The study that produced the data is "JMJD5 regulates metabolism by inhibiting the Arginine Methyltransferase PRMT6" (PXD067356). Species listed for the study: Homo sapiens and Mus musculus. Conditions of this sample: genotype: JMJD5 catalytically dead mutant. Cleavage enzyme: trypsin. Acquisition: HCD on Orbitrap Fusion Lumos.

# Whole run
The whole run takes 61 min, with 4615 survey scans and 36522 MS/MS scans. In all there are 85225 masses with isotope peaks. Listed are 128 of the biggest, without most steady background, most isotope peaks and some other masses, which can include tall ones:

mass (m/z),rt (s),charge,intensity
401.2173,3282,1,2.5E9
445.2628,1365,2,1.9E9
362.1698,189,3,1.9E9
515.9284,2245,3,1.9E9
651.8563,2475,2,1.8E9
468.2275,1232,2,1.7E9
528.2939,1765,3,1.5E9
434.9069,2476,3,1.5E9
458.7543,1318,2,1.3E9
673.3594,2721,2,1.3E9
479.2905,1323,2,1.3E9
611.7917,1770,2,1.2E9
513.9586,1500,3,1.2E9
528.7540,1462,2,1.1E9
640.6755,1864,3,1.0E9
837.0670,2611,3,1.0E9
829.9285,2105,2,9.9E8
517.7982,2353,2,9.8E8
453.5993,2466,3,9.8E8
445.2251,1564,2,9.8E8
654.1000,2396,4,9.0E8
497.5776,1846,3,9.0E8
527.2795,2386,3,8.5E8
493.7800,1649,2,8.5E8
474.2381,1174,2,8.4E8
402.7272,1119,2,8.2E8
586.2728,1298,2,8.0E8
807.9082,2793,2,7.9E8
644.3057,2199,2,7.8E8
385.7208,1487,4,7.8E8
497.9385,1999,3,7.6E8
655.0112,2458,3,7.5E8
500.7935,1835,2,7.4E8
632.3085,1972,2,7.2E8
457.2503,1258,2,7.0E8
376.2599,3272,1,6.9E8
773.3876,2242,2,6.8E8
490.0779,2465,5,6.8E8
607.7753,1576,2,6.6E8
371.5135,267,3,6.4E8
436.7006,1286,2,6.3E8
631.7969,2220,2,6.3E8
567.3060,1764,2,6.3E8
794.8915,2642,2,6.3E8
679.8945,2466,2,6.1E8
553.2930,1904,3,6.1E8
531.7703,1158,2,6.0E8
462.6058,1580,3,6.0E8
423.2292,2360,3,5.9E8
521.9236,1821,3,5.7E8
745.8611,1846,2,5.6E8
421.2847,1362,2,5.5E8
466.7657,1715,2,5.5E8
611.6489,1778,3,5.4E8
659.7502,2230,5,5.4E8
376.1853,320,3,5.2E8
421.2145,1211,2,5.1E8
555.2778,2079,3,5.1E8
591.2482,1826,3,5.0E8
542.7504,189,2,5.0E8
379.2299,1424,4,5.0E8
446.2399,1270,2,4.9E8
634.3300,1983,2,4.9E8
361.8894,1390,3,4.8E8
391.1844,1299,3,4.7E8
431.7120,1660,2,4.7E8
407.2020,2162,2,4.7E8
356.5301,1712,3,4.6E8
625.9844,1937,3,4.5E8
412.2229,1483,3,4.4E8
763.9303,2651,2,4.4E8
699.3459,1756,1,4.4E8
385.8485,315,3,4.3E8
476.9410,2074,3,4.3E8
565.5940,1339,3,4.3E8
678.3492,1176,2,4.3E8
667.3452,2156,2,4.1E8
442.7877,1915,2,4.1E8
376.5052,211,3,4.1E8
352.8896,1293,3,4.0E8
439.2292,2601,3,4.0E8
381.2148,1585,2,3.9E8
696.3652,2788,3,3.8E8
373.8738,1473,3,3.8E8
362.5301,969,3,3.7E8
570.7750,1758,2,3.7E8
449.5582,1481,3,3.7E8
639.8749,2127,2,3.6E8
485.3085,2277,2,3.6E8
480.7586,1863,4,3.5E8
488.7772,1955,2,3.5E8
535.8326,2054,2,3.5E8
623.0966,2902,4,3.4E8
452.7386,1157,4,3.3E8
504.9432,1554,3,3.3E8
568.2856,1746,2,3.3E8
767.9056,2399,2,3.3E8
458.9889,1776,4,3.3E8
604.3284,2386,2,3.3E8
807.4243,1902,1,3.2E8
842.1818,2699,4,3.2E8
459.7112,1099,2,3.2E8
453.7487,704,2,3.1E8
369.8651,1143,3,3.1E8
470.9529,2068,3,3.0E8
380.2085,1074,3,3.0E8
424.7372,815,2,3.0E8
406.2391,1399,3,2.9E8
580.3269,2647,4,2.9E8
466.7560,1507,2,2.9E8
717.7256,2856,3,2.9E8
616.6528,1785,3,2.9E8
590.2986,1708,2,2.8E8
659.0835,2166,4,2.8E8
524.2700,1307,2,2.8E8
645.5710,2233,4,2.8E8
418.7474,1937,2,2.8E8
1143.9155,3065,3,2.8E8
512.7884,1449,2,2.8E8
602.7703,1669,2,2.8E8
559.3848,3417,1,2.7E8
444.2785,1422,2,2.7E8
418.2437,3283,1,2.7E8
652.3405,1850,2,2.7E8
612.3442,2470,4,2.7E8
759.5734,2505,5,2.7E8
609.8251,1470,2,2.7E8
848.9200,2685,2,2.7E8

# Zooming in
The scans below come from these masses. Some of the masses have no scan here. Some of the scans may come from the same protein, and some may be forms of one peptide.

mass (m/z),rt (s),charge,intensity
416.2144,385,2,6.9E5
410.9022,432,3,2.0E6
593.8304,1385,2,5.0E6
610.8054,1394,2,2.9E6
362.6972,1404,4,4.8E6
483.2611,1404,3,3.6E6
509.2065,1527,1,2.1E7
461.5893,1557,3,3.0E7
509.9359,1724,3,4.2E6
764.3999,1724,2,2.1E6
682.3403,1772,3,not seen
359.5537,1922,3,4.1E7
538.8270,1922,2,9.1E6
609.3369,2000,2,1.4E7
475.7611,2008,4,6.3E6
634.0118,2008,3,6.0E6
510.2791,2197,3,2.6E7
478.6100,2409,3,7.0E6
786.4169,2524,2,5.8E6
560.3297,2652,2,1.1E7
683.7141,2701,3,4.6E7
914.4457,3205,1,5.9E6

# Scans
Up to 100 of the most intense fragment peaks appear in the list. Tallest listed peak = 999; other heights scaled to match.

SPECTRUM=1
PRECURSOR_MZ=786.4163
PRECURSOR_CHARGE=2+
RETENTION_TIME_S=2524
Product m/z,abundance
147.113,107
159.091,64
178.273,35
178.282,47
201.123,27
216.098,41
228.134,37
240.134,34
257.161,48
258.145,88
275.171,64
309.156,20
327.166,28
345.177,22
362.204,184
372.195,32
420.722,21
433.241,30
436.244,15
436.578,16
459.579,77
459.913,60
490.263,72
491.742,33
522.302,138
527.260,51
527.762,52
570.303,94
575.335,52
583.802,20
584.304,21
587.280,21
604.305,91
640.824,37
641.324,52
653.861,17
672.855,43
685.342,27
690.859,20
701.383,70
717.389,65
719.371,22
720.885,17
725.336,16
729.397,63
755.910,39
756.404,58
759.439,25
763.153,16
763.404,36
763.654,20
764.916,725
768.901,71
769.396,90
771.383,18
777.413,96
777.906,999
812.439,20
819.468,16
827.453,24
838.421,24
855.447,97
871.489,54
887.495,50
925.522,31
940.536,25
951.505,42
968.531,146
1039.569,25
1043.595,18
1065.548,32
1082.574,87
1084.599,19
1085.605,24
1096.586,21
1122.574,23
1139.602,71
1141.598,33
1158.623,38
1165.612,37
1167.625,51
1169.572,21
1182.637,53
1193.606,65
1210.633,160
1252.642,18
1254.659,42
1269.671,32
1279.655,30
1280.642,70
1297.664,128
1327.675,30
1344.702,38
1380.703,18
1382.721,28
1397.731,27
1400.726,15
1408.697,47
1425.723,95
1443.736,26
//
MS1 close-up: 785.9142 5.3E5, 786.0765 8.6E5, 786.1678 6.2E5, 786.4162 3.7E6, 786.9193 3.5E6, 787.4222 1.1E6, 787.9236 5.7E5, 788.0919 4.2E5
Proposed sequence: (carb)-ALWDRGLLNGASQK, probability 0.90
From: Splicing factor 3B subunit 3 (SF3B3, Q15393)
Peak identities: precursor-NH3 2+ 777.906; y3 362.204; b11 1210.633; b8 968.531; y10 2+ 522.302; b12 1297.664; y1 147.113; b7 855.447; precursor-H2O 2+ 777.413; b13 1425.723; b10 2+ 570.303; y6 604.305; y2-NH3 258.145; b9 1082.574; y5 490.263; b10 1139.602; b12-NH3 1280.642; b11-NH3 1193.606; y7 717.389; Imm-W 159.091; y2 275.171; y13 2+ 729.397; a11 1182.637; b12-NH3 2+ 13C 641.324; y9 887.495; y2-H2O 257.161; b13-NH3 1408.697; y12 2+ 672.855; b8-NH3 951.505; int(SQ) 216.098; y11 1158.623; y12 1344.702; b12-NH3 2+ 640.824; b2 228.134; y11-NH3 1141.598; b9-NH3 1065.548; a12 1269.671; b12-H2O 1279.655; y12-NH3 1327.675; y4 433.241; b5 685.342; a13 1397.731; a8 940.536; a7 827.453; b7-NH3 838.421; b10-NH3 1122.574; y3-NH3 345.177; y6-NH3 587.280; y10 1043.595; y13-NH3 2+ 720.885; b6-NH3 725.336

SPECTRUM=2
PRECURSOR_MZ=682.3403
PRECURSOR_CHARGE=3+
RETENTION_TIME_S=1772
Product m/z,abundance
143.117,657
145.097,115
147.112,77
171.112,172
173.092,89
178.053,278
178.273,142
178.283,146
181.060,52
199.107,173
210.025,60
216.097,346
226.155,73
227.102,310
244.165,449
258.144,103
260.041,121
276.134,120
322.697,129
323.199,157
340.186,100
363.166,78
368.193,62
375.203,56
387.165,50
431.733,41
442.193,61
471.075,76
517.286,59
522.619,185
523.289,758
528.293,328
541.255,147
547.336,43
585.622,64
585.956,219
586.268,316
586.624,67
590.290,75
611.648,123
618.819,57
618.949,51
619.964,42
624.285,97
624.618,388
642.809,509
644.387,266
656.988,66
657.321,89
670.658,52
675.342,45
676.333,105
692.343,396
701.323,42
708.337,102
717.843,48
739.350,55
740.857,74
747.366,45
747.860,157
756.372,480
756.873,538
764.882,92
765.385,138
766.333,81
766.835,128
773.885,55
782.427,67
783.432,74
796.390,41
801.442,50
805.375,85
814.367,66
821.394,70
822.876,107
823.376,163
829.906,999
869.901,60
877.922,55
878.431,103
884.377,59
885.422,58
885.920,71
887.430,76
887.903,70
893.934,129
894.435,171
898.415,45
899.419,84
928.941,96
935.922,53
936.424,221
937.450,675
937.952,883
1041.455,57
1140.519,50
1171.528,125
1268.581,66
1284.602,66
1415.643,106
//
Proposed sequence: GISQFQVLGSQSRDC(cam)HPK with an M+1 precursor, probability 0.99
From: AT-rich interactive domain-containing protein 5B (ARID5B, Q14865)
Peak identities: y14 2+ 829.906; y16 2+ 13C 937.952; y16 2+ 937.450; a2 143.117; y13 2+ 13C 756.873; y11 2+ 642.809; y13 2+ 756.372; y2 244.165; y12 2+ 692.343; y10 2+ 586.268; b2 171.112; y15 2+ 13C 894.435; y13-NH3 2+ 747.860; y4 541.255; y15 2+ 893.934; y10 1171.528; precursor-NH3 3+ 676.333; b3 258.144; y16-NH3 2+ 928.941; y7 899.419; int(SQF) 363.166; y1 147.112; y2-H2O 226.155; y15-NH3 2+ 13C 885.920; y14-NH3 2+ 821.394; y11 1284.602; b4-H2O 368.193; y15-NH3 2+ 885.422; int(FQV) 375.203; y13-H2O 2+ 747.366

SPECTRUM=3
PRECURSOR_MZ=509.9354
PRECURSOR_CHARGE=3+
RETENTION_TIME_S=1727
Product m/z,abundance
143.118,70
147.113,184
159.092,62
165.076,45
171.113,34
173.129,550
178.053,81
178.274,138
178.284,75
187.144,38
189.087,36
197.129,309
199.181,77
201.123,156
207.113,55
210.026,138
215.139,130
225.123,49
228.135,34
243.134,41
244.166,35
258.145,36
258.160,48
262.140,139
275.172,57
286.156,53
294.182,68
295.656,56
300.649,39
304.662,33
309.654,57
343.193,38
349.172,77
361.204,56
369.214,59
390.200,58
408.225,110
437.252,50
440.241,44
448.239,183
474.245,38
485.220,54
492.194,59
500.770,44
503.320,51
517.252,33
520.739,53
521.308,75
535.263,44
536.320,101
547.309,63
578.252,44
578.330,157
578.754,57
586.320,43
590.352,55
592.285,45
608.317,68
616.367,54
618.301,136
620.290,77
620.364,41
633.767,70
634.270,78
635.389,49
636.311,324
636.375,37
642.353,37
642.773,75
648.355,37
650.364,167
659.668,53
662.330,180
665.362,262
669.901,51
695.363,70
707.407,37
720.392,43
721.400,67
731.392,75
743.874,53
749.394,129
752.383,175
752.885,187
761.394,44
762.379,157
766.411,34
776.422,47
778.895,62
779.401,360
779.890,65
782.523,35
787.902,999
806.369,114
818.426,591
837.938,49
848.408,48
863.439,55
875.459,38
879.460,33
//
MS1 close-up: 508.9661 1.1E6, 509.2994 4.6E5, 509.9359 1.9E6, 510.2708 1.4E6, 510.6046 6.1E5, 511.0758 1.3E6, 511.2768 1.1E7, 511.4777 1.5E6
Proposed sequence: YRQSTLNSGLNFK, probability 0.99
From: AT-rich interactive domain-containing protein 5B (ARID5B, Q14865)
Peak identities: y7 779.401; b5 636.311; y6 665.362; y1 147.113; y7-NH3 762.379; y5 578.330; b5-H2O 618.301; b6 749.394; y3 408.225; y4 521.308; a5 608.317; y2 294.182; a6 721.400; b5-H2O 2+ 309.654; b7 863.439; y7-H2O 761.394; b4 535.263; y8-NH3 875.459; int(SGL) 258.145; b4-H2O 517.252
Another precursor seems to contribute: TVSDLIDQK (2+, m/z 509.77): b2 201.123; y2 275.172; y3 390.200; y5 616.367; y6 731.392; y7 818.426

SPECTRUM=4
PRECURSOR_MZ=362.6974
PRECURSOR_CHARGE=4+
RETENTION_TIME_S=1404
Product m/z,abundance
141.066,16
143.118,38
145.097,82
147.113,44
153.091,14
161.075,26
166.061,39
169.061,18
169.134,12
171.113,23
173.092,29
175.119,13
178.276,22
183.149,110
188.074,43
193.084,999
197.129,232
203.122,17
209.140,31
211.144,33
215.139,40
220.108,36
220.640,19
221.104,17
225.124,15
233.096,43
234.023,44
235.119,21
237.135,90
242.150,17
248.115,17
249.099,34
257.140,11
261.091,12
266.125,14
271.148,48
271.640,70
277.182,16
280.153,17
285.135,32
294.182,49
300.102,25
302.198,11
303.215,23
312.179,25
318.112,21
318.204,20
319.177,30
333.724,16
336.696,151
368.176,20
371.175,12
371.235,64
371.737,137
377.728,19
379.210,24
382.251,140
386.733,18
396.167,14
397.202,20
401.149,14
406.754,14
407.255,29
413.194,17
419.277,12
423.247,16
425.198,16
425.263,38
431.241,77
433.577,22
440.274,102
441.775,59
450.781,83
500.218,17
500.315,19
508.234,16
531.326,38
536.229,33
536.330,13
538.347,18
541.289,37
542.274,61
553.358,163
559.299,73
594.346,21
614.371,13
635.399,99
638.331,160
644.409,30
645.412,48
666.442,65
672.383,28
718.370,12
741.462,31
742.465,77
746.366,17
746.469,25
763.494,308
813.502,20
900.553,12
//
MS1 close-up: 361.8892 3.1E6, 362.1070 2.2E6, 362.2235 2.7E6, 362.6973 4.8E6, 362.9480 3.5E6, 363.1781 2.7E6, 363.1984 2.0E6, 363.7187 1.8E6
Proposed sequence: MEGMVHPILHRK, probability 0.99
From: AT-rich interactive domain-containing protein 5B (ARID5B, Q14865)
Peak identities: y6 763.494; y4 553.358; y6 2+ 382.251; y3 440.274; y7 2+ 450.781; y5 666.442; y1 147.113; a2 233.096; int(LHR) 407.255; y6-NH3 746.469; b3-H2O 300.102; y2 303.215; y10 2+ 594.346; b3 318.112; int(MVH) 368.176; y8 2+ 500.315; y3 2+ 220.640; y4 2+ 277.182; y3-NH3 423.247; int(GMVH) 425.198; y5 2+ 333.724; y4-NH3 536.330; b2 261.091; y7 900.553

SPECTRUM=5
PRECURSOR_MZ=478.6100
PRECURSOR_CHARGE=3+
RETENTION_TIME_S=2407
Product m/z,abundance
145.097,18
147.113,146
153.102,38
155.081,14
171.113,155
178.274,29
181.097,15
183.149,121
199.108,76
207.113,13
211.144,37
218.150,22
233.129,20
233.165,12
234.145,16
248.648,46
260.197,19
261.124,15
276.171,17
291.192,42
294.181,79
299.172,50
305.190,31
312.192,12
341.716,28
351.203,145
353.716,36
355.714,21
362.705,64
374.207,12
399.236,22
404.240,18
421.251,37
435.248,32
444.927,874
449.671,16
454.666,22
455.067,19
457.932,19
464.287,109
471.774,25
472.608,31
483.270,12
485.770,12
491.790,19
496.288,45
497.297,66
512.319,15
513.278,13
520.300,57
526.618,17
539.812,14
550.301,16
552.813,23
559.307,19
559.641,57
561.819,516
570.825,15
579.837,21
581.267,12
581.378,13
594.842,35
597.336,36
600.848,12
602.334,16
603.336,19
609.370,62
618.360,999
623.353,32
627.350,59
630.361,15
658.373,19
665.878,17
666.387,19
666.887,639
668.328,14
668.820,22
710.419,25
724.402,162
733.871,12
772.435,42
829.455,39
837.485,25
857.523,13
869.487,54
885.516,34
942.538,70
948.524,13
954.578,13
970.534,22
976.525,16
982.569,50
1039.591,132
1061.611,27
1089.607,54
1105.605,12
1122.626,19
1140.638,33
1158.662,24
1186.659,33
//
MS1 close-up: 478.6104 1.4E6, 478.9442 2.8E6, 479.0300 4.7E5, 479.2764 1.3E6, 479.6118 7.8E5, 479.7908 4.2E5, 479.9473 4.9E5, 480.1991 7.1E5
Proposed sequence: TPIERIPYLGFK, probability 0.99
From: AT-rich interactive domain-containing protein 5B (ARID5B, Q14865)
Peak identities: y10 2+ 618.360; y11 3+ 444.927; y11 2+ 666.887; y9 2+ 561.819; y6 724.402; a2 171.113; y1 147.113; y3 351.203; int(PI-CO) 183.149; y4 464.287; y2 294.181; b2 199.108; a8 942.538; y8 2+ 497.297; y6 2+ 362.705; int(PIERI) 609.370; y5 627.350; b5 2+ 299.172; int(PIER) 496.288; int(PI) 211.144; b5 597.336; b10 1140.638; precursor-H2O 3+ 472.608; b6 710.419; y7 837.485; y9-H2O 2+ 552.813; int(IER) 399.236; b8 970.534; b6 2+ 355.714; int(PY-CO) 233.129; y9 1122.626; y11-NH3 2+ 658.373; b7 2+ 404.240; y2-H2O 276.171; int(IERI) 512.319; b2-H2O 181.097; int(PY) 261.124; b10 2+ 570.825; b8 2+ 485.770; b3 312.192; int(IPY) 374.207; y9-NH3 1105.605

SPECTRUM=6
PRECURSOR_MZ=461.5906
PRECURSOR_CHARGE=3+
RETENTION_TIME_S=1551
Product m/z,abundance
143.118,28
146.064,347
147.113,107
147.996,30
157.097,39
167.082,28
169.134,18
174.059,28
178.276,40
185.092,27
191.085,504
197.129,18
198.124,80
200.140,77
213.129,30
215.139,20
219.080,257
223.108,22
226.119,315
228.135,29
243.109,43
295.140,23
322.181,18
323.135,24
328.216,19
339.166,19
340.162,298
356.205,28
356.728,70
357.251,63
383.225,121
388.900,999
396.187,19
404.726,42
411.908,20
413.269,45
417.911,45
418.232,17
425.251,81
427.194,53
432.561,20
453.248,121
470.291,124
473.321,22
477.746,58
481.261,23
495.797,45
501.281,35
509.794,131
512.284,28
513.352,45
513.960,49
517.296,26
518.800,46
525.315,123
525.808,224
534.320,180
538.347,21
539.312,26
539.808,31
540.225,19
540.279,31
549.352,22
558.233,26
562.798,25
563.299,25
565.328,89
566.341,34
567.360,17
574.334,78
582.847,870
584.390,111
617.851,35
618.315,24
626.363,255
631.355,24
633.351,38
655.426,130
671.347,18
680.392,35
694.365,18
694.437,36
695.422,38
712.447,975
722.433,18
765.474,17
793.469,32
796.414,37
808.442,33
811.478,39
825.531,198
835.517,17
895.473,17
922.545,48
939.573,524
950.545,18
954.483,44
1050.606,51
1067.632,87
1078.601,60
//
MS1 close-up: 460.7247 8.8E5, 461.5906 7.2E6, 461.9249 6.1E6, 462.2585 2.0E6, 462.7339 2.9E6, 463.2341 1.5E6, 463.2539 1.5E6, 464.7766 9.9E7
Proposed sequence: MSPQNIGAARPIK, probability 0.99
From: AT-rich interactive domain-containing protein 5B (ARID5B, Q14865)
Peak identities: y11 3+ 388.900; y7 712.447; y11 2+ 582.847; y9 939.573; a2 191.085; int(PQ) 226.119; int(PQN) 340.162; b2 219.080; y12 2+ 626.363; y10-NH3 2+ 525.808; y8 825.531; y10 2+ 534.320; y6 655.426; y9 2+ 470.291; int(PQNI) 453.248; y5 584.390; y1 147.113; y10 1067.632; int(PQ-CO) 198.124; y11-NH3 2+ 574.334; int(NI-CO) 200.140; y7 2+ 356.728; y3 357.251; int(SPQN) 427.194; y10-NH3 1050.606; y9-NH3 922.545; y8 2+ 413.269; y12 3+ 417.911; y4 513.352; int(QN) 243.109; int(SP-CO) 157.097; y7-NH3 695.422; y12-NH3 2+ 617.851; int(NI) 228.135; int(GAAR) 356.205; int(SP-H2O) 167.082; int(SP) 185.092; b5 558.233; y6 2+ 328.216; b5-H2O 540.225; y5-NH3 567.360

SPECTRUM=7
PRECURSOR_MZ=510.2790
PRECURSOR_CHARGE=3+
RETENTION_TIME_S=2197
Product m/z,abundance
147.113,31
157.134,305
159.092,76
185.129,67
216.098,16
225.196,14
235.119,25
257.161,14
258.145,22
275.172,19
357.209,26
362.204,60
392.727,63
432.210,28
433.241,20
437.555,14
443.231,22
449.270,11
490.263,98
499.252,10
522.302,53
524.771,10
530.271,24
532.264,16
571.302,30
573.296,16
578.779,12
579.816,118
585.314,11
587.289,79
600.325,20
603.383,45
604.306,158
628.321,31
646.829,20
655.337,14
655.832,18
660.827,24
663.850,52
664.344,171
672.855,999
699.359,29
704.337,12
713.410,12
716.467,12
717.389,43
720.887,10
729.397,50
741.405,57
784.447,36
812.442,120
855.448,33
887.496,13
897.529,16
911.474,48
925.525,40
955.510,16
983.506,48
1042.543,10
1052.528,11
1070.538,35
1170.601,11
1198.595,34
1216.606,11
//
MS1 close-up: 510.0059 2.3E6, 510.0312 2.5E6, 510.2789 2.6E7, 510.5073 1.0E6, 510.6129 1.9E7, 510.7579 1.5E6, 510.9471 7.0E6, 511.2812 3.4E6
Compared with scan 1, this peptide measures about 43.00 Da lighter. The peaks in common include scan 1's y4, y5, y6, y7, y9, y10 2+, y12 2+ and y13 2+. Shifted by that mass: that scan's b2 to 185.129, b7 to 812.442, b8 to 925.525.
Proposed sequence: ALWDRGLLNGASQK, probability 0.99
From: Splicing factor 3B subunit 3 (SF3B3, Q15393)
Peak identities: y12 2+ 672.855; a2 157.134; y12-NH3 2+ 664.344; y6 604.306; b7 812.442; y11 2+ 579.816; y5 490.263; Imm-W 159.092; b2 185.129; y3 362.204; y10 2+ 522.302; y12-H2O 2+ 663.850; y13 2+ 729.397; y7 717.389; b8 925.525; a7 784.447; y1 147.113; y11-NH3 2+ 571.302; b6 699.359; y2-NH3 258.145; y4 433.241; y2 275.172; a8 897.529; int(SQ) 216.098; y2-H2O 257.161; y9 887.496; y13-NH3 2+ 720.887

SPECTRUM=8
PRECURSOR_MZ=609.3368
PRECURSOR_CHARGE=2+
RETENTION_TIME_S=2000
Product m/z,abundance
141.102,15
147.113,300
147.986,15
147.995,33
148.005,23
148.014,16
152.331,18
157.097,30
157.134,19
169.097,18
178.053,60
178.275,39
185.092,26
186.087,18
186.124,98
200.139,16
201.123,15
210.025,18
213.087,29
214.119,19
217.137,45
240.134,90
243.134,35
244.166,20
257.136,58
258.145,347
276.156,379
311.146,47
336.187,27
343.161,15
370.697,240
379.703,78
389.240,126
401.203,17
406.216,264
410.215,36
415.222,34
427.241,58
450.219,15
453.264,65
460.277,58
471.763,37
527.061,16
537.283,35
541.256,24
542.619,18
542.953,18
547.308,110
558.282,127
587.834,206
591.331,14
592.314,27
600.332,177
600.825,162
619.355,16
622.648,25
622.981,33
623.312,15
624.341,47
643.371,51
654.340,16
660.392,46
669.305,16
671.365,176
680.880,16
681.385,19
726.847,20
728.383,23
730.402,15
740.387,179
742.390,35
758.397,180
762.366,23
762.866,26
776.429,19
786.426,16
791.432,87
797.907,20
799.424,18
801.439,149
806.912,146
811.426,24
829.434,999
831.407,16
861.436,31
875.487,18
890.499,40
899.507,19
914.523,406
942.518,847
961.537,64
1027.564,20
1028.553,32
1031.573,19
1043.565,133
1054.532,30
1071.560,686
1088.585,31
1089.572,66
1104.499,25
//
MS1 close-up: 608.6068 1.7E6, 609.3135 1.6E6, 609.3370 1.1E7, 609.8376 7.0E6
Proposed sequence: (carb)-GRAVMISAIEK, probability 0.75
From: Splicing factor 3B subunit 3 (SF3B3, Q15393), if the peptide is right
Peak identities: b8 829.434; b9 942.518; b10 1071.560; a9 914.523; y2 276.156; y2-H2O 258.145; y1 147.113; b8-H2O 2+ 406.216; b7-H2O 2+ 370.697; b7 758.397; b7-H2O 740.387; precursor-H2O 2+ 600.332; b6 671.365; precursor-NH3 2+ 600.825; a8 801.439; a10 1043.565; b5 558.282; y3 389.240; y5 547.308; y7 791.432; b7 2+ 379.703; y9 961.537; y4 460.277; b4 427.241; b2 257.136; y6-NH3 643.371; b3-NH3 311.146; y6 660.392; y8 890.499; b9 2+ 471.763; b4-NH3 410.215; int(IE) 243.134; b8 2+ 415.222; b10-NH3 1054.532; b6 2+ 336.187; b5-NH3 541.256; b8-H2O 811.426; int(SAIE) 401.203; b6-NH3 654.340; a7 730.402; int(IS) 201.123

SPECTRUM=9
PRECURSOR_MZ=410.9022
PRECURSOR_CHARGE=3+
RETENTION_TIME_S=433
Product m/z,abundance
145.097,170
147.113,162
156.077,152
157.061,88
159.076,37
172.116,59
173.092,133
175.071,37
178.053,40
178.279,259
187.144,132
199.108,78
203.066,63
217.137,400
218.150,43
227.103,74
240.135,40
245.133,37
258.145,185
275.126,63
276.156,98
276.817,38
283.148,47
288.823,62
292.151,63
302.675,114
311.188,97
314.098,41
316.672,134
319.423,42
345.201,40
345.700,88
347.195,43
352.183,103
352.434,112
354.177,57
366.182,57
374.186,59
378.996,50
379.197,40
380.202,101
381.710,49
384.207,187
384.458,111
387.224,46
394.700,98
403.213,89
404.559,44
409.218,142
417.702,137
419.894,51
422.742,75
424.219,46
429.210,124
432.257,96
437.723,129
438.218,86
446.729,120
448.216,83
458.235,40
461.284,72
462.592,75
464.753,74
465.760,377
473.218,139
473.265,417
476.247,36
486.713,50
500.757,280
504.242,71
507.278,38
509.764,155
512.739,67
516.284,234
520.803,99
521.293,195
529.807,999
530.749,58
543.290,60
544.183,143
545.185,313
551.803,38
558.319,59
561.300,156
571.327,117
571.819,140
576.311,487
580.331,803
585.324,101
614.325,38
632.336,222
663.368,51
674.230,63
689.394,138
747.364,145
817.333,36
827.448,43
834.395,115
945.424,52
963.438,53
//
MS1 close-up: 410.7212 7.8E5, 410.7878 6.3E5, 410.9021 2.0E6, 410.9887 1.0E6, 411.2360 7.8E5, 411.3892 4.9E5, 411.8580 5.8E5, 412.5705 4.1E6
Proposed sequence: ATLTARNREAK, probability 0.99
From: CBY1-interacting BAR domain-containing protein 1 (CIBAR1, A1XBS5)
Peak identities: y9 2+ 529.807; y10 2+ 580.331; y8 2+ 473.265; y9-NH3 2+ 521.293; a2 145.097; y1 147.113; y10-NH3 2+ 571.819; b2 173.092; y10-H2O 2+ 571.327; y9-H2O 2+ 520.803; y7 2+ 422.742; y8-NH3 2+ 464.753; b4 387.224; y7-NH3 827.448; y3 347.195; y2 218.150; b9 2+ 507.278

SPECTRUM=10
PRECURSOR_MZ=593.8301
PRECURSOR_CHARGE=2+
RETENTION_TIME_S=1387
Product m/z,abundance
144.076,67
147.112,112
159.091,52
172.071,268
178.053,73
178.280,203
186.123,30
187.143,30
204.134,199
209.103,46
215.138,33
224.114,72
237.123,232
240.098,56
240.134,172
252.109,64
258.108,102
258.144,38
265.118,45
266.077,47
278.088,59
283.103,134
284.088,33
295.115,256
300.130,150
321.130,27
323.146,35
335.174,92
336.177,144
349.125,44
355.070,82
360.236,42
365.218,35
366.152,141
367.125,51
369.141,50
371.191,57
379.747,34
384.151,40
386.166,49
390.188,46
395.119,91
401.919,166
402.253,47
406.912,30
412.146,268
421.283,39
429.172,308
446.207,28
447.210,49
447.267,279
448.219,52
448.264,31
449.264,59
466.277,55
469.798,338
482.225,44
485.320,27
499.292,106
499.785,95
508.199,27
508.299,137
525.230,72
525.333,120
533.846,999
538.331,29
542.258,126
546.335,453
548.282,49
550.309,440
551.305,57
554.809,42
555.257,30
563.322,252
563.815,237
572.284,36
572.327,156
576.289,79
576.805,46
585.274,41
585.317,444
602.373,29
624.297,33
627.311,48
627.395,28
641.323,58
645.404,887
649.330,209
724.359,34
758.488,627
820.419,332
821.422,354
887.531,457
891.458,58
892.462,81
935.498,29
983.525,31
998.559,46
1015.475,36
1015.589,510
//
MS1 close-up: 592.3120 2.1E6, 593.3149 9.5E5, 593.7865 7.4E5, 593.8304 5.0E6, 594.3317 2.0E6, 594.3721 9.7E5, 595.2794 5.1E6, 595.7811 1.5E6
Proposed sequence: (carb)-QQEIVVSRGK, probability 0.85
From: Splicing factor 3B subunit 3 (SF3B3, Q15393)
Peak identities: y6 645.404; y7 758.488; y9 1015.589; y8 887.531; y5 546.335; precursor-NH3 2+ 585.317; b3 429.172; y4 447.267; b1 172.071; b3-NH3 412.146; y2 204.134; b2 300.130; y9 2+ 508.299; b2-NH3 283.103; b4 542.258; y1 147.112; y9-H2O 2+ 499.292; int(QE) 258.108; y9-NH3 2+ 499.785; b4-NH3 525.230; a1 144.076; b5 641.323; int(QEI) 371.191; int(QE-H2O) 240.098; y9-NH3 998.559; y3 360.236; y7 2+ 379.747; b5-NH3 624.297; b8 983.525; y2-H2O 186.123; y6-H2O 627.395

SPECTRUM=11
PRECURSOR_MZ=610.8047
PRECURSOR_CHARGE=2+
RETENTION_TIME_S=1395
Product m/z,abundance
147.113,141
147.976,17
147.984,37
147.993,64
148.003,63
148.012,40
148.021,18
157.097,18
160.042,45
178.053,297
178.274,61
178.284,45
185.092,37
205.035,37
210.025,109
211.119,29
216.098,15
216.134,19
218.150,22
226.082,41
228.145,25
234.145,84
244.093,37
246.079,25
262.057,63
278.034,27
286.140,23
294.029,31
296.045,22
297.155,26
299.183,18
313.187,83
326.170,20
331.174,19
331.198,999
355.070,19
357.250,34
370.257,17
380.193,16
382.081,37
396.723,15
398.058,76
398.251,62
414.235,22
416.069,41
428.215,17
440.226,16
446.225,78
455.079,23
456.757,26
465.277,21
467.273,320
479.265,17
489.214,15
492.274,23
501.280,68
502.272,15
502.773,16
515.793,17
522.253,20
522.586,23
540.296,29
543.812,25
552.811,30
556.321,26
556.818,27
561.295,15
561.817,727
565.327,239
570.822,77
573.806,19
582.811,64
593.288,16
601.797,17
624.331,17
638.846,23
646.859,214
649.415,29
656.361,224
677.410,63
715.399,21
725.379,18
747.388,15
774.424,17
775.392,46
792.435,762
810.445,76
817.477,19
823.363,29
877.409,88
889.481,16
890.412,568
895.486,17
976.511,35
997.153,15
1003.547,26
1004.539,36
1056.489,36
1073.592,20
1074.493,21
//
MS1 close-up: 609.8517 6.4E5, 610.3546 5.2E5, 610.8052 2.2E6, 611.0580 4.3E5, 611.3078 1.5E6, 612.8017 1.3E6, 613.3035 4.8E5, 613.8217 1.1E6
Proposed sequence: ARAVS(ph)PLDPSK, probability 0.99
From: AT-rich interactive domain-containing protein 5B (ARID5B, Q14865)
Peak identities: y3 331.198; b8-H3PO4 792.435; precursor-H3PO4 2+ 561.817; b8 890.412; b5-H3PO4 467.273; y6 656.361; y1 147.113; y2 234.145; y3-H2O 313.187; y4 446.225; b7-H3PO4 677.410; b4 398.251; b7 775.392; int(PS) 185.092; b10-H2O 1056.489; y7 823.363; b2-NH3 211.119; b2 228.145; b10 1074.493; int(PLD) 326.170; y2-H2O 216.134; y7-H3PO4 725.379; int(PS-CO) 157.097; b3 299.183; y9-H3PO4 895.486; precursor-H2O 2+ 601.797; y4-H2O 428.215; a4 370.257; b9-H3PO4 889.481; a7 747.388; b8-H3PO4 2+ 396.723

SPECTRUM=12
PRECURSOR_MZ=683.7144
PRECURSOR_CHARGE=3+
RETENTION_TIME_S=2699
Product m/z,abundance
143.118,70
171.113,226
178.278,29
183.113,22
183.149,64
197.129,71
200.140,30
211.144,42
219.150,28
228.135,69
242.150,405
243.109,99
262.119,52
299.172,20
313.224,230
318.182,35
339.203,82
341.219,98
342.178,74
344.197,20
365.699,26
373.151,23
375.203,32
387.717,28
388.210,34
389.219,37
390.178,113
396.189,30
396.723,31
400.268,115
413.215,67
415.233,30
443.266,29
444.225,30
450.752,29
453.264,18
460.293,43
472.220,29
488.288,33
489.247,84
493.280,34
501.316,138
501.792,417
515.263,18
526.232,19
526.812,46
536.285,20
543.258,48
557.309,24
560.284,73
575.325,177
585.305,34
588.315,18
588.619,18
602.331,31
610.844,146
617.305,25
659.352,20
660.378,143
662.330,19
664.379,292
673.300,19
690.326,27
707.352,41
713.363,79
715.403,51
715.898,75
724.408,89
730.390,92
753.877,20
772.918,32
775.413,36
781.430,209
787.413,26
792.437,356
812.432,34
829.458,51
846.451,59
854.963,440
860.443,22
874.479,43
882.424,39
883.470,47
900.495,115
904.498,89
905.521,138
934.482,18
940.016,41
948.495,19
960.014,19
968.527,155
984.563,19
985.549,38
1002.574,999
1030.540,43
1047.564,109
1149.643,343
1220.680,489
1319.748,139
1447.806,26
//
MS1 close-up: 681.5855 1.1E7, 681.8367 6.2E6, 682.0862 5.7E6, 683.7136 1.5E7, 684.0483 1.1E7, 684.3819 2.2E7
Proposed sequence: LGAVFNQVAFPLQYTPRK, probability 0.99
From: Splicing factor 3B subunit 3 (SF3B3, Q15393)
Peak identities: y8 1002.574; y10 1220.680; y14 2+ 854.963; y8 2+ 501.792; b3 242.150; y6 792.437; y9 1149.643; y5 664.379; a4 313.224; b2 171.113; y13 2+ 781.430; y9 2+ 575.325; y17 2+ 968.527; y10 2+ 610.844; y11 2+ 660.378; y11 1319.748; y7 905.521; y4 501.316; y3 400.268; b9 900.495; int(FNQ) 390.178; b10 1047.564; int(NQ) 243.109; b4 341.219; b7 730.390; y12 2+ 724.408; y15 2+ 904.498; int(VFNQ) 489.247; int(PLQ) 339.203; b7-NH3 713.363; y12-NH3 2+ 715.898; int(NQV) 342.178; a2 143.118; int(QV) 228.135; int(NQVA) 413.215; int(PL-CO) 183.149; y14-NH3 2+ 846.451; int(FN) 262.119; y12-H2O 2+ 715.403; b8 829.458; b9-NH3 883.470; b10-NH3 1030.540; a5 460.293; int(PL) 211.144; y16 2+ 940.016; y8-NH3 985.549; y6-NH3 775.413; int(AVF) 318.182; y6-NH3 2+ 388.210; b6-NH3 585.305; b8-NH3 812.432; y8-NH3 2+ 493.280; b5 488.288; int(GAVF) 375.203; y13-NH3 2+ 772.918; b6 602.331; y6 2+ 396.723; int(VAFP) 415.233; int(QV-CO) 200.140; y6-H2O 2+ 387.717; y12 1447.806; int(QVA) 299.172; y17-NH3 2+ 960.014; y8-H2O 984.563; y7 2+ 453.264

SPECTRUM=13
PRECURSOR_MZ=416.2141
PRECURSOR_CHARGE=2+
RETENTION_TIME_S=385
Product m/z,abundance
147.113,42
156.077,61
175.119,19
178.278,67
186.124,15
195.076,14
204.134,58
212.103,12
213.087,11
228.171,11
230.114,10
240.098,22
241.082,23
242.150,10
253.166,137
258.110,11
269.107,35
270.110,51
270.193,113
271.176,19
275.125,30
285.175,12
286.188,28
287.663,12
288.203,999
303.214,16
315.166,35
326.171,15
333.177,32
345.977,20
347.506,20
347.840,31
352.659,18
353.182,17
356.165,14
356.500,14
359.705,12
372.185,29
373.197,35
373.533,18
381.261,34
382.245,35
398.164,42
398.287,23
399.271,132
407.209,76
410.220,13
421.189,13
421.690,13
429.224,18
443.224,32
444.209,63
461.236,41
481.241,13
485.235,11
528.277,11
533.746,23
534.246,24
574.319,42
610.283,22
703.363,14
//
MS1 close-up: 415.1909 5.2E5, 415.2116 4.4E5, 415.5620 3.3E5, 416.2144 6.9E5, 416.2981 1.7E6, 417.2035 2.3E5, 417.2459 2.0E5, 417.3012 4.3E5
Proposed sequence: QEIQEGK, probability 0.99
From: AT-rich interactive domain-containing protein 5B (ARID5B, Q14865) (or a close relative)
Peak identities: precursor-H2O 2+ 407.209; y4-NH3 444.209; y2 204.134; y5 574.319; y1 147.113; y4 461.236; y3-H2O 315.166; y4-H2O 443.224; y3 333.177; b2-NH3 241.082; b2-H2O 240.098; b5-H2O 610.283; b3-H2O 353.182; y2-H2O 186.124; y6 703.363; b4-H2O 481.241; y5 2+ 287.663; b2 258.110; a2 230.114

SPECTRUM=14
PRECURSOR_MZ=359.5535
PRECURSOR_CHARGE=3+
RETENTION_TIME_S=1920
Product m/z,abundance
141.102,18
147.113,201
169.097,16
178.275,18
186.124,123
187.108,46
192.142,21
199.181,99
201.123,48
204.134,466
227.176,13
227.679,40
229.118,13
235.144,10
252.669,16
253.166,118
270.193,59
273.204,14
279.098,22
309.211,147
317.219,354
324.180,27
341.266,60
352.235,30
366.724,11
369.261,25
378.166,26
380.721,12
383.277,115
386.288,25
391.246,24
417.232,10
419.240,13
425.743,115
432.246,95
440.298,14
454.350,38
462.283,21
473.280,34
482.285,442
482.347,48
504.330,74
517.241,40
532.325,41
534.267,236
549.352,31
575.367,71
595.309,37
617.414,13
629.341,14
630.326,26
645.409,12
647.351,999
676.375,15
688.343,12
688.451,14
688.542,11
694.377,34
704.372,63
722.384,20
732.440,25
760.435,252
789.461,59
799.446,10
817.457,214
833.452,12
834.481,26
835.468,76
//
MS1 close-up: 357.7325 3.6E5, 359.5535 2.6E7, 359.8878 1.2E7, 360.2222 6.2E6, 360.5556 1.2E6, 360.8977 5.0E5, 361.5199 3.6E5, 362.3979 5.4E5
Proposed sequence: LLRVYDLGK, probability 0.99
From: Splicing factor 3B subunit 3 (SF3B3, Q15393)
Peak identities: y2 204.134; y8 2+ 482.285; y3 317.219; b6 760.435; int(RVYD) 534.267; y1 147.113; y2-H2O 186.124; y7 2+ 425.743; b3 383.277; a2 199.181; y4 432.246; int(LR) 270.193; b4 482.347; int(DL-CO) 201.123; y2-NH3 187.108; int(LRVY) 532.325; a4 454.350; y5 595.309; y6 694.377; y8-H2O 2+ 473.280; int(VYD) 378.166; int(LRV) 369.261; a6 732.440; int(YD) 279.098; b3 2+ 192.142; int(DL) 229.118; b2 227.176; int(RVY) 419.240; a5 617.414; y7-NH3 833.452; b5 645.409; b6 2+ 380.721; y7-NH3 2+ 417.232

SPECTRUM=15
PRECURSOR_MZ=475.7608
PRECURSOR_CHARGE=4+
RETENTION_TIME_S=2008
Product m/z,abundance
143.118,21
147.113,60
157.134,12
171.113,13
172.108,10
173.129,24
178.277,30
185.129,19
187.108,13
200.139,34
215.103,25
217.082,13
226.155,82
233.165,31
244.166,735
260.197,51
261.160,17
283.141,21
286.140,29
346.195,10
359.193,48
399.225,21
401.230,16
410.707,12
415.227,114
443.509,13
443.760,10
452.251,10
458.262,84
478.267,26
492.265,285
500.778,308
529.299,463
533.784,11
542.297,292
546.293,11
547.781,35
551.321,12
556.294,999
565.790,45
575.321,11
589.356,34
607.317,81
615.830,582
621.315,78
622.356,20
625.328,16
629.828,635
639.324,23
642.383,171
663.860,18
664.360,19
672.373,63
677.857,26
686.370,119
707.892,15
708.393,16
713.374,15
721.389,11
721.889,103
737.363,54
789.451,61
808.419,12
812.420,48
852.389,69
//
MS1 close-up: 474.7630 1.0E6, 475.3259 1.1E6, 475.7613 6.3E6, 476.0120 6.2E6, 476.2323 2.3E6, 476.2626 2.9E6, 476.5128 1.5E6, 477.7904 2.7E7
Proposed sequence: SGC(cam)RRIVPGQFLAVDPK, probability 0.99
From: Splicing factor 3B subunit 3 (SF3B3, Q15393)
Peak identities: b10 2+ 556.294; y2 244.166; b11 2+ 629.828; y5 529.299; b9 2+ 492.265; y6 642.383; b12 2+ 686.370; b7 2+ 415.227; b13 2+ 721.889; y4 458.262; y2-H2O 226.155; b11-NH3 2+ 621.315; y7 789.451; y1 147.113; y3 359.193; b7-NH3 812.420; b10-NH3 2+ 547.781; int(FL-CO) 233.165; int(AVD) 286.140; b12-NH3 2+ 677.857; int(VD) 215.103; int(LAVD) 399.225; int(AV-CO) 143.118; int(PGQ) 283.141; int(LA) 185.129; int(FL) 261.160; b13-NH3 2+ 713.374; int(VD-CO) 187.108; int(AV) 171.113; int(LA-CO) 157.134

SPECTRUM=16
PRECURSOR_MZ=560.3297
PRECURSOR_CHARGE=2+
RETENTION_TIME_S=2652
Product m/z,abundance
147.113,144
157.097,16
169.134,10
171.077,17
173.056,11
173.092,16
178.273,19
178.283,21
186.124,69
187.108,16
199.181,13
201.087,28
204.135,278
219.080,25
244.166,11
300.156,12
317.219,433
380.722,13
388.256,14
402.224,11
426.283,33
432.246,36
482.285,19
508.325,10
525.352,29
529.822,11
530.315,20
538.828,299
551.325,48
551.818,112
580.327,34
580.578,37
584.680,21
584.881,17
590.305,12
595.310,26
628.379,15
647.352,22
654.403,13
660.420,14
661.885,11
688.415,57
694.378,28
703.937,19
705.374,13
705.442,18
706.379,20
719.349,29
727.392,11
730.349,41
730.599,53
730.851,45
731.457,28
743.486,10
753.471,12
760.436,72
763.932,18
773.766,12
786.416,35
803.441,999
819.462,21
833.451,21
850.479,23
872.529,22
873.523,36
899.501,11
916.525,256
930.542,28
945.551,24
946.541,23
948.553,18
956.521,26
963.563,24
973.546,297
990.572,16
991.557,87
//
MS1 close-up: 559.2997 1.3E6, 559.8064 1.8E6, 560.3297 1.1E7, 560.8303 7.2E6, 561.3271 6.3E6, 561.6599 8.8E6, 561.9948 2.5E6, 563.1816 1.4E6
Compared with scan 14, the neutral mass is about 43.01 Da heavier. Shared peaks include scan 14's y1, y2, y3, y4, y5, y6 and y8 2+. Moved by the same mass, divided by the ion's charge: scan 14's b3 to 426.283, b4 to 525.352, b5 to 688.415, b6 to 803.441, b6 2+ to 402.224.
Proposed sequence: (carb)-LLRVYDLGK, probability 0.90
From: Splicing factor 3B subunit 3 (SF3B3, Q15393)
Peak identities: b6 803.441; y3 317.219; b8 973.546; y2 204.135; b7 916.525; y1 147.113; precursor-NH3 2+ 551.818; y2-H2O 186.124; b5 688.415; precursor-H2O 2+ 551.325; y4 432.246; b6-NH3 786.416; b3 426.283; b4 525.352; y6 694.378; y5 595.310; b8-NH3 956.521; y8 963.563; y8-H2O 945.551; y8-NH3 946.541; y7 850.479; y7-NH3 833.451; y8 2+ 482.285; y2-NH3 187.108; b1 157.097; a5 660.420; b7-NH3 899.501; b6 2+ 402.224; b4-NH3 508.325

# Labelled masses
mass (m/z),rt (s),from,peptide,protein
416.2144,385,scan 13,QEIQEGK,ARID5B (or a close relative)
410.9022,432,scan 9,ATLTARNREAK,CIBAR1
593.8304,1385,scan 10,(carb)-QQEIVVSRGK,SF3B3
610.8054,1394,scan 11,ARAVS(ph)PLDPSK,ARID5B
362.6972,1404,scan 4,MEGMVHPILHRK,ARID5B
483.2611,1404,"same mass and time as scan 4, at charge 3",MEGMVHPILHRK,ARID5B
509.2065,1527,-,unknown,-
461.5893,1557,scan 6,MSPQNIGAARPIK,ARID5B
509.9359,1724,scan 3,YRQSTLNSGLNFK,ARID5B
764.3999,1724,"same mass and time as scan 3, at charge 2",YRQSTLNSGLNFK,ARID5B
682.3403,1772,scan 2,GISQFQVLGSQSRDC(cam)HPK with an M+1 precursor,ARID5B
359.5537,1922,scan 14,LLRVYDLGK,SF3B3
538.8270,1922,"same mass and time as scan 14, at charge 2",LLRVYDLGK,SF3B3
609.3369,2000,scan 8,(carb)-GRAVMISAIEK (uncertain),"SF3B3, if the peptide is right"
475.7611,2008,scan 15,SGC(cam)RRIVPGQFLAVDPK,SF3B3
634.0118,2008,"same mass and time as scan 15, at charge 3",SGC(cam)RRIVPGQFLAVDPK,SF3B3
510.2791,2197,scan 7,ALWDRGLLNGASQK,SF3B3
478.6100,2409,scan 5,TPIERIPYLGFK,ARID5B
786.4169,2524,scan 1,(carb)-ALWDRGLLNGASQK,SF3B3
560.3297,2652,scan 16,(carb)-LLRVYDLGK,SF3B3
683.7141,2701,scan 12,LGAVFNQVAFPLQYTPRK,SF3B3
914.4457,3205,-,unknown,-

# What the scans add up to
- Scans 1, 7, 10, 12, 14, 15 and 16: 5 peptides of Splicing factor 3B subunit 3 (SF3B3, Q15393). These scans cover residues 27-36, 110-126, 770-787, 966-974 and 1075-1088 of its 1217 residues. Scan 8 may belong here too.
- Scans 2, 3, 4, 5, 6, 11 and 13: 7 peptides of AT-rich interactive domain-containing protein 5B (ARID5B, Q14865). These scans cover residues 146-158, 337-348, 804-810, 936-953, 989-1013 and 1028-1038 of its 1188 residues. 1 of the peptides could also come from a close relative.